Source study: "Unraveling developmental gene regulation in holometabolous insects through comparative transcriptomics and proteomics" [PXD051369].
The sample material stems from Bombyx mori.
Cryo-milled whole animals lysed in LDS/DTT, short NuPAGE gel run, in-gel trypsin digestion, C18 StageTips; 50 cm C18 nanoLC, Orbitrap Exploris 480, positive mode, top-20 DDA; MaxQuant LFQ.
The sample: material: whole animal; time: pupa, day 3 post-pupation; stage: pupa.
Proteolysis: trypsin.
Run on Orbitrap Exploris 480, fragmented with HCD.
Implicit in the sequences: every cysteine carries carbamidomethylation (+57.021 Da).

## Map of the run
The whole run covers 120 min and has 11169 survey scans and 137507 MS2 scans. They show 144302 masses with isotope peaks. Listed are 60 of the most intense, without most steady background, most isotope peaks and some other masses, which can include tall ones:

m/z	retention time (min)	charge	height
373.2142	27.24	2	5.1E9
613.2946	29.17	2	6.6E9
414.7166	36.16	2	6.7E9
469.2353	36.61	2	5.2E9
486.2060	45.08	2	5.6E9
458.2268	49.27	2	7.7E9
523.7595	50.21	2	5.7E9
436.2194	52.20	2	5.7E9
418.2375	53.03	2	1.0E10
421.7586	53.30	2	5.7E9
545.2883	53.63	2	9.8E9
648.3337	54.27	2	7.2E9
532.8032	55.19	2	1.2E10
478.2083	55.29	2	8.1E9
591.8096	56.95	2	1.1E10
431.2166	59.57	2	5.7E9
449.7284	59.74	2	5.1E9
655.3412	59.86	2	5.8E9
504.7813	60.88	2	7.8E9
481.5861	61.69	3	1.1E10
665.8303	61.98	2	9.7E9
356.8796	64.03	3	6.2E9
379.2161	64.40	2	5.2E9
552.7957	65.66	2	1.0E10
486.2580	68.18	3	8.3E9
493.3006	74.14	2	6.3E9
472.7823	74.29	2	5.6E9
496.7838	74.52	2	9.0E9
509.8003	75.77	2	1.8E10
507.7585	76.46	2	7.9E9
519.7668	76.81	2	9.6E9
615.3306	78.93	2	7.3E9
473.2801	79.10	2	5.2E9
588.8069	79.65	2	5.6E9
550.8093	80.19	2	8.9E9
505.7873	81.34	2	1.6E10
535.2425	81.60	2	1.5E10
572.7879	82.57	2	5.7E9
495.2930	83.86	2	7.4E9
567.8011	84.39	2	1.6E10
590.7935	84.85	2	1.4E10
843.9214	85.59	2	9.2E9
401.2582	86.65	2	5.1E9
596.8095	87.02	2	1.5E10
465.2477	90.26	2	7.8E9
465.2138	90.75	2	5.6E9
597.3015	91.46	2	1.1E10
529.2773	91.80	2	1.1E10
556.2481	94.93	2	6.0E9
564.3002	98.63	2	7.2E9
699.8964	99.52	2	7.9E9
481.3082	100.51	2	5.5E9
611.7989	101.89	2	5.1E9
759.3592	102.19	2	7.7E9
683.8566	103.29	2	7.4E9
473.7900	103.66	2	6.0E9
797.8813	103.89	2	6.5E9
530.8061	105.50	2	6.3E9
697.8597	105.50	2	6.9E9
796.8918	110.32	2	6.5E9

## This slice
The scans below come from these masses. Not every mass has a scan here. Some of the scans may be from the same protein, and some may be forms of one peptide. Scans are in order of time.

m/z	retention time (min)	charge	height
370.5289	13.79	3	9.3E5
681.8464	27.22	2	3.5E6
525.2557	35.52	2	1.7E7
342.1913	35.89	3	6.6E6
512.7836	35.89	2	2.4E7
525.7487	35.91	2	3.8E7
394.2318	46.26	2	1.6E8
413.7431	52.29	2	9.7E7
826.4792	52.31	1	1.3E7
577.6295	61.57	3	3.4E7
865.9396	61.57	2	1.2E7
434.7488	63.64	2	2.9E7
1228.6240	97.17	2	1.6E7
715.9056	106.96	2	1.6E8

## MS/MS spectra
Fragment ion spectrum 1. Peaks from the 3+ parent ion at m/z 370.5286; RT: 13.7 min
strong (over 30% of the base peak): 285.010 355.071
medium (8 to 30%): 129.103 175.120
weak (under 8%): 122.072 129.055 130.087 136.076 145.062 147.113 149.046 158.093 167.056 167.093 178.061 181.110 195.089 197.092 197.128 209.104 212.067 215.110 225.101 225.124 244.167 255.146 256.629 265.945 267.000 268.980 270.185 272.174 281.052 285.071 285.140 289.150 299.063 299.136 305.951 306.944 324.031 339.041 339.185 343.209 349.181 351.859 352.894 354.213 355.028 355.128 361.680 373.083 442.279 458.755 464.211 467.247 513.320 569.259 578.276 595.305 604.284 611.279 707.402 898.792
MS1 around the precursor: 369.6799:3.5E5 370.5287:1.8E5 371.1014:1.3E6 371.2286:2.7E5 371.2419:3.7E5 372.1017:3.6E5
ID: GHAHGHAVAPR
Reliability: 0.90
Fragment annotation:
175.120  y1
272.174  y2
343.209  y3
442.279  y4
513.320  y5
707.402  y7
195.089  b2
299.136  b6++
158.093  y1-NH3
255.146  y2-NH3
167.093  a2

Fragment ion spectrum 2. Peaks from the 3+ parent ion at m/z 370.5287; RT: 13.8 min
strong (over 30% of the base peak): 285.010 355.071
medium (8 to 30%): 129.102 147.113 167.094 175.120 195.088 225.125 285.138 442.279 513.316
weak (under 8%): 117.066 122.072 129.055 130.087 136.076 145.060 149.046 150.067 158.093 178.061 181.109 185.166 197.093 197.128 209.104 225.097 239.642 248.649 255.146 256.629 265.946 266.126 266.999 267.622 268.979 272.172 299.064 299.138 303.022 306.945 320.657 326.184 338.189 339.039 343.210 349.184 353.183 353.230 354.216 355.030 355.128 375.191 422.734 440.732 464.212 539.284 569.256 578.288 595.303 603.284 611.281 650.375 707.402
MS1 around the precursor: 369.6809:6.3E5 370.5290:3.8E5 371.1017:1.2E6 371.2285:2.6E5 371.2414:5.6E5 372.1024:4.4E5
Same precursor as scan 1 and at about the same time. Shared peaks include scan 1's b2, b6++, y1, y2, y3, y4, y5 and y7.
ID: GHAHGHAVAPR
Reliability: 0.99
Fragment annotation:
175.120  y1
272.172  y2
343.210  y3
442.279  y4
513.316  y5
650.375  y6
707.402  y7
422.734  y8++
195.088  b2
266.126  b3
299.138  b6++
158.093  y1-NH3
255.146  y2-NH3
326.184  y3-NH3
248.649  y5-NH3++
167.094  a2

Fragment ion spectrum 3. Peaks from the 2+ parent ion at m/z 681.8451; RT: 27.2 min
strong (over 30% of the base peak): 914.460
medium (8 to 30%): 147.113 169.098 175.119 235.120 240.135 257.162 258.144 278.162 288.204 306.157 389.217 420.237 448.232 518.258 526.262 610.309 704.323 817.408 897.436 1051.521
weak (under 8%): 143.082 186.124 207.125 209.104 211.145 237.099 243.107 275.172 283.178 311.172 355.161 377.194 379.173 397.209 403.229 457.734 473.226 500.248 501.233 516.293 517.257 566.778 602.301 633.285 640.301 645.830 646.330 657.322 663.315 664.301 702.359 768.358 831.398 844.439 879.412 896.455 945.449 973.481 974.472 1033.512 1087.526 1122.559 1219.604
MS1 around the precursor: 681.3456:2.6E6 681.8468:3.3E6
ID: AAPAHPLADENQK isolated at M+1
Reliability: 0.99
Fragment annotation:
147.113  y1
275.172  y2
389.217  y3
518.258  y4
633.285  y5
704.323  y6
817.408  y7
914.460  y8
457.734  y8++
1051.521  y9
526.262  y9++
1122.559  y10
1219.604  y11
610.309  y11++
645.830  y12++
143.082  b2
240.135  b3
311.172  b4
448.232  b5
844.439  b9
973.481  b10
1087.526  b11
257.162  y2-H2O
258.144  y2-NH3
500.248  y4-H2O
501.233  y4-NH3
896.455  y8-H2O
897.436  y8-NH3
1033.512  y9-H2O
517.257  y9-H2O++
283.178  a4
420.237  a5
169.098  internal-AP
207.125  internal-HP-CO
209.104  internal-AH
211.145  internal-PL
235.120  internal-HP
243.107  internal-NQ
306.157  internal-PAH
377.194  internal-APAH
397.209  internal-PLAD
516.293  internal-PAHPL
646.330  y12++ 13C

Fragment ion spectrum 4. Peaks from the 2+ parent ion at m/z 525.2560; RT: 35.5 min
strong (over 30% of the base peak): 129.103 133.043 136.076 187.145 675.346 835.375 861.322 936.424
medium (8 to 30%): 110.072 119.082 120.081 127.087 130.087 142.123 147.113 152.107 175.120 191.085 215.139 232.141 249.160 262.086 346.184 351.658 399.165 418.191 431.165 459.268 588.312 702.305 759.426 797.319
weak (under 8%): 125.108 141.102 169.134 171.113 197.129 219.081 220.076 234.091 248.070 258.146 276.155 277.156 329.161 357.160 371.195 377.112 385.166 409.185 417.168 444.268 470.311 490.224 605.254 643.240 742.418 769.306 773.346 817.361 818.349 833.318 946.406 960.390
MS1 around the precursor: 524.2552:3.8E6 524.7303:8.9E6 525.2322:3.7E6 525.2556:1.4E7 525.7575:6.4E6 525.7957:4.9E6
ID: LTCSELNGR
Reliability: 0.99
Fragment annotation:
175.120  y1
232.141  y2
346.184  y3
459.268  y4
588.312  y5
675.346  y6
835.375  y7
418.191  y7++
936.424  y8
215.139  b2
329.161  y3-NH3
817.361  y7-H2O
818.349  y7-NH3
409.185  y7-H2O++
197.129  b2-H2O
357.160  b3-H2O
187.145  a2
220.076  internal-CS-CO
234.091  internal-TC-CO
248.070  internal-CS
262.086  internal-TC
377.112  internal-CSE
133.043  C(cam) immonium

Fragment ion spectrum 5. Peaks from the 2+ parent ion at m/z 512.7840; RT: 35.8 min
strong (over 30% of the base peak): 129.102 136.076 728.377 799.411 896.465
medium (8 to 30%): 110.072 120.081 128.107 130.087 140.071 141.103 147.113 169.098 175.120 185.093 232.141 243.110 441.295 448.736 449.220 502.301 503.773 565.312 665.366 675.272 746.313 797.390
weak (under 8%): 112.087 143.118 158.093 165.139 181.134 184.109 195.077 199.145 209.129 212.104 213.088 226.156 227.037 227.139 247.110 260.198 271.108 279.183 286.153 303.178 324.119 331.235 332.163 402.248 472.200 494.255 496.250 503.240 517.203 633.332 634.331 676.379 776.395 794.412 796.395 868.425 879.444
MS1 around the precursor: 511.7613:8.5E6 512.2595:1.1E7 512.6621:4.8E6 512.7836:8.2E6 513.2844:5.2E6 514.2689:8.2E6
ID: KPAYYLNR
Reliability: 0.99
Fragment annotation:
175.120  y1
402.248  y3
565.312  y4
728.377  y5
799.411  y6
896.465  y7
448.736  y7++
226.156  b2
158.093  y1-NH3
879.444  y7-NH3
209.129  b2-NH3
279.183  b3-H2O
141.103  internal-PA-CO
169.098  internal-PA
332.163  internal-PAY
112.087  R-NH3 immonium
136.076  Y immonium

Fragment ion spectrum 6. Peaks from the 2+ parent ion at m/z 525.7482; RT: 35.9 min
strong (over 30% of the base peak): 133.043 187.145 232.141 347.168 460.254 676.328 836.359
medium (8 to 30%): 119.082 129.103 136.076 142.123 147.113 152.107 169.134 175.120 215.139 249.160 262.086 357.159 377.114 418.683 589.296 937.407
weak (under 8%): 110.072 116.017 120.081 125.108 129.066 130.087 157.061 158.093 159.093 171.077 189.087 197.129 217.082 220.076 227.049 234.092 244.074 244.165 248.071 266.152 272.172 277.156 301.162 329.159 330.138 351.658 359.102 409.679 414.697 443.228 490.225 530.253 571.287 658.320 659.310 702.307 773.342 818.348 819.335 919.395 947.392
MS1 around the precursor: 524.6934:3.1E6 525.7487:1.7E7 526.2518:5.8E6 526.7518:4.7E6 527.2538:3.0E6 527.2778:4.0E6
Against scan 4, this peptide measures about 0.98 Da heavier. The peaks in common include that scan's b2, y1 and y2. Moved by the same mass: scan 4's y3 to 347.168, y4 to 460.254, y5 to 589.296, y6 to 676.328, y7 to 836.359.
ID: LTCSELN[+0.9840]GR
Reliability: 0.99
Fragment annotation:
175.120  y1
232.141  y2
347.168  y3
460.254  y4
589.296  y5
676.328  y6
836.359  y7
418.683  y7++
937.407  y8
215.139  b2
158.093  y1-NH3
329.159  y3-H2O
443.228  y4-NH3
571.287  y5-H2O
658.320  y6-H2O
818.348  y7-H2O
819.335  y7-NH3
409.679  y7-H2O++
919.395  y8-H2O
197.129  b2-H2O
357.159  b3-H2O
187.145  a2
189.087  internal-SE-CO
217.082  internal-SE
220.076  internal-CS-CO
234.092  internal-TC-CO
244.074  internal-TC-H2O
248.071  internal-CS
262.086  internal-TC
359.102  internal-CSE-H2O
377.114  internal-CSE
133.043  C(cam) immonium

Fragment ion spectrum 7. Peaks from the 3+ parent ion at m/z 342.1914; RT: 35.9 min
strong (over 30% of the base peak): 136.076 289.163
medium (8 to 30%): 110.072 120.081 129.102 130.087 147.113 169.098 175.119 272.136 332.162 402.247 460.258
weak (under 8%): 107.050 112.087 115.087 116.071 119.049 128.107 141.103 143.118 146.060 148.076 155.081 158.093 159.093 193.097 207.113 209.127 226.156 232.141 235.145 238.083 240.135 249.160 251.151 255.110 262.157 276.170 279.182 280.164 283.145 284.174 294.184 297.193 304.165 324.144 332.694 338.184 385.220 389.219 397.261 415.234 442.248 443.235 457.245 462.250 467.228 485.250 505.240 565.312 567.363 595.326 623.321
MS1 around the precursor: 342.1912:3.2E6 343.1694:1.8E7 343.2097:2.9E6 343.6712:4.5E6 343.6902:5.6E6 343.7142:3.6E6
Same neutral mass as scan 5, in a different charge state and at about the same time. Recurring here: scan 5's b2, y1, y3 and y4.
ID: KPAYYLNR
Reliability: 0.99
Fragment annotation:
175.119  y1
289.163  y2
402.247  y3
565.312  y4
226.156  b2
297.193  b3
460.258  b4
623.321  b5
158.093  y1-NH3
272.136  y2-NH3
385.220  y3-NH3
209.127  b2-NH3
279.182  b3-H2O
280.164  b3-NH3
442.248  b4-H2O
443.235  b4-NH3
595.326  a5
141.103  internal-PA-CO
169.098  internal-PA
332.162  internal-PAY
112.087  R-NH3 immonium
136.076  Y immonium

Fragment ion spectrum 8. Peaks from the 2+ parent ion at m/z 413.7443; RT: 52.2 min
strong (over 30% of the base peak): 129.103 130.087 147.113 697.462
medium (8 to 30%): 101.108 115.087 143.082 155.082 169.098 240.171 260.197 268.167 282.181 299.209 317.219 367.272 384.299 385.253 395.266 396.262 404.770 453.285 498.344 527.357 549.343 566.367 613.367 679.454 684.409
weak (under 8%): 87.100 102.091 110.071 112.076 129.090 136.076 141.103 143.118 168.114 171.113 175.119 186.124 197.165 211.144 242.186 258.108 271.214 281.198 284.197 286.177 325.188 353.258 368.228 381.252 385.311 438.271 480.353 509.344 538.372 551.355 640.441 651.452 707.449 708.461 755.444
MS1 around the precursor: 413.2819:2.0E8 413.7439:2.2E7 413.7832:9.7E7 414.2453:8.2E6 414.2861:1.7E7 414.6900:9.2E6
ID: AAADLPLR
Reliability: 0.99
Fragment annotation:
175.119  y1
385.253  y3
498.344  y4
613.367  y5
684.409  y6
755.444  y7
143.082  b2
368.228  y3-NH3
115.087  a2
186.124  a3

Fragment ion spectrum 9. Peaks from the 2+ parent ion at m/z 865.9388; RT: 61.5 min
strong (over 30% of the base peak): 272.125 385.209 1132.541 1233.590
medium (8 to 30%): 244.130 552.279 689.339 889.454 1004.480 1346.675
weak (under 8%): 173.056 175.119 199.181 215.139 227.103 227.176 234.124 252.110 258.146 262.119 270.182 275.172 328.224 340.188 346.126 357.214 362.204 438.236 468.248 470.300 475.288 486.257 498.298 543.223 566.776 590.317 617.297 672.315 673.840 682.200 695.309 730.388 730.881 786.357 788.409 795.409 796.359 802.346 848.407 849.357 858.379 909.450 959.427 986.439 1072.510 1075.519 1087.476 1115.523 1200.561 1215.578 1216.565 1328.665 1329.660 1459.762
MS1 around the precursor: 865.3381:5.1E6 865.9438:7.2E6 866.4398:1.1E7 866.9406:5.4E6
ID: DGVILTGADTVHNYQK
Reliability: 0.99
Fragment annotation:
275.172  y2
438.236  y3
552.279  y4
689.339  y5
788.409  y6
889.454  y7
1004.480  y8
1075.519  y9
1132.541  y10
566.776  y10++
1233.590  y11
617.297  y11++
1346.675  y12
673.840  y12++
1459.762  y13
730.388  y13++
173.056  b2
272.125  b3
385.209  b4
498.298  b5
258.146  y2-NH3
672.315  y5-NH3
1115.523  y10-NH3
1215.578  y11-H2O
1216.565  y11-NH3
1328.665  y12-H2O
244.130  a3
357.214  a4
470.300  a5
199.181  internal-IL-CO
215.139  internal-LT
227.176  internal-IL
252.110  internal-HN
270.182  internal-GVI
328.224  internal-ILT
1329.660  y12-H2O 13C

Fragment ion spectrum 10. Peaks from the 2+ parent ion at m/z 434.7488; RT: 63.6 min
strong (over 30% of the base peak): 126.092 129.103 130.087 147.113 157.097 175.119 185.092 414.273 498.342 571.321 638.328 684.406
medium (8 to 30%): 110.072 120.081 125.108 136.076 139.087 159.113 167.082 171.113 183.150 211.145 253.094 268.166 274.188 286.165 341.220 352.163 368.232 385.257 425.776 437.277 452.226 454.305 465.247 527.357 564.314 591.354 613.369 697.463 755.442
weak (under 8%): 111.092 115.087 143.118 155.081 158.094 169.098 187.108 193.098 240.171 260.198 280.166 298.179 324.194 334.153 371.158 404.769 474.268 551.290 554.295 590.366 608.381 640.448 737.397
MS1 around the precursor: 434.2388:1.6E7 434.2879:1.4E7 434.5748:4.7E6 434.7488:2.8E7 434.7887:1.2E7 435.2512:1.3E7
Compared with scan 8, the neutral mass is about 42.01 Da heavier. The peaks in common include scan 8's y1, y3, y4, y5, y6 and y7. Moved by the same mass: that scan's b2 to 185.092.
ID: [+42.0106]-AAADLPLR
Reliability: 0.85
Fragment annotation:
175.119  y1
385.257  y3
498.342  y4
613.369  y5
684.406  y6
755.442  y7
185.092  b2
371.158  b4
158.094  y1-NH3
368.232  y3-NH3
298.179  y5-H2O++
167.082  b2-H2O
157.097  a2

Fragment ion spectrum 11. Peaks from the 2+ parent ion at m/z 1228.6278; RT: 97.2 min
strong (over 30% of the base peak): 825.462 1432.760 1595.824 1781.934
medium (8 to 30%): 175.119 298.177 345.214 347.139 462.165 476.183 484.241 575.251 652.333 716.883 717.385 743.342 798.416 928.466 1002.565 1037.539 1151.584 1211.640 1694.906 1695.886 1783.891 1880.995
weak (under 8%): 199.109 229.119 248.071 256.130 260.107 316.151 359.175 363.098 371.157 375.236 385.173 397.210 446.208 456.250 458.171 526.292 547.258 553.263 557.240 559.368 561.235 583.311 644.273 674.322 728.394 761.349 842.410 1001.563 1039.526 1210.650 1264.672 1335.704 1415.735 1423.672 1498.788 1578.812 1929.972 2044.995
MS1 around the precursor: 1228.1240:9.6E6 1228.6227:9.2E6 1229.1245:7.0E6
ID: LDSCVVSVYPALNPDHEALSLR isolated at M+1
Reliability: 0.99
Fragment annotation:
175.119  y1
375.236  y3
825.462  y7
1037.539  y9
1151.584  y10
1264.672  y11
1335.704  y12
1432.760  y13
716.883  y13++
1595.824  y14
798.416  y14++
1694.906  y15
1781.934  y16
1880.995  y17
229.119  b2
316.151  b3
476.183  b4
575.251  b5
674.322  b6
761.349  b7
1415.735  y13-NH3
458.171  b4-H2O
557.240  b5-H2O
743.342  b7-H2O
842.410  b8-H2O
547.258  a5
248.071  internal-SC
260.107  internal-CV
347.139  internal-SCV
359.175  internal-CVV
363.098  internal-DSC
446.208  internal-SCVV
462.165  internal-DSCV
717.385  y13++ 13C

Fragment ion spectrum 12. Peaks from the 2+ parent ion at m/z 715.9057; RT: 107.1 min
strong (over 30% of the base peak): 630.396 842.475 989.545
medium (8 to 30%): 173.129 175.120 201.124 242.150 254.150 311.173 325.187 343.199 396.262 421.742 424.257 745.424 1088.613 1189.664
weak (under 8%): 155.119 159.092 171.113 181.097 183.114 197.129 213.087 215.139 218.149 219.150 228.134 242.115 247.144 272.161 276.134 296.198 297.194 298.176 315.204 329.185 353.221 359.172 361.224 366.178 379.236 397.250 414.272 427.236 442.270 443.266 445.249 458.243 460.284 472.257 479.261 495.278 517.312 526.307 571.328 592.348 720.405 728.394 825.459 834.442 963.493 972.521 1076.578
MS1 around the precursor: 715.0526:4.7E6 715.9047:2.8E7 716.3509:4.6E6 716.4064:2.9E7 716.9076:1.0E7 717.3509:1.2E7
ID: AGLTVFPDLGVSVR
Reliability: 0.99
Fragment annotation:
175.120  y1
361.224  y3
517.312  y5
630.396  y6
745.424  y7
842.475  y8
421.742  y8++
989.545  y9
495.278  y9++
1088.613  y10
1189.664  y11
242.150  b3
343.199  b4
442.270  b5
443.266  y4-NH3
728.394  y7-NH3
972.521  y9-NH3
325.187  b4-H2O
424.257  b5-H2O
571.328  b6-H2O
315.204  a4
414.272  a5
171.113  internal-GL
173.129  internal-TV-CO
183.114  internal-TV-H2O
197.129  internal-LT-H2O
201.124  internal-TV
213.087  internal-PD
215.139  internal-LT
219.150  internal-VF-CO
247.144  internal-VF
254.150  internal-GLT-H2O
272.161  internal-GLT
445.249  internal-TVFP

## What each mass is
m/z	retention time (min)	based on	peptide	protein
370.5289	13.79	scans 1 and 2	GHAHGHAVAPR	Cadherin domain-containing protein (A0A8R2R963)
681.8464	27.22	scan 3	AAPAHPLADENQK isolated at M+1	Cadherin domain-containing protein (A0A8R2R963)
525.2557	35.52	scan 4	LTCSELNGR	Cadherin domain-containing protein (A0A8R2R963)
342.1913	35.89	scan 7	KPAYYLNR	Cadherin domain-containing protein (A0A8R2R963)
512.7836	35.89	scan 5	KPAYYLNR	Cadherin domain-containing protein (A0A8R2R963)
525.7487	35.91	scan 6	LTCSELN[+0.9840]GR	Cadherin domain-containing protein (A0A8R2R963)
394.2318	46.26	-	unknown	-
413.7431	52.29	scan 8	AAADLPLR	Cadherin domain-containing protein (A0A8R2R963)
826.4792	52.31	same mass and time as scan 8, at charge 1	AAADLPLR	Cadherin domain-containing protein (A0A8R2R963)
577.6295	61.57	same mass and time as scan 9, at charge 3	DGVILTGADTVHNYQK	Cadherin domain-containing protein (A0A8R2R963)
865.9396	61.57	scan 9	DGVILTGADTVHNYQK	Cadherin domain-containing protein (A0A8R2R963)
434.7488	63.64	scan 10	[+42.0106]-AAADLPLR	Cadherin domain-containing protein (A0A8R2R963)
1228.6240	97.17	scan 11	LDSCVVSVYPALNPDHEALSLR isolated at M+1	Cadherin domain-containing protein (A0A8R2R963)
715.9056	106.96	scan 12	AGLTVFPDLGVSVR	Cadherin domain-containing protein (A0A8R2R963)

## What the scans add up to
- Scans 1, 2, 3, 4, 5, 6, 7, 8, 9, 10, 11 and 12: 8 peptides of Cadherin domain-containing protein (A0A8R2R963). These scans cover residues 633-689, 699-714, 725-732, 736-744 and 795-805 of its 953 residues.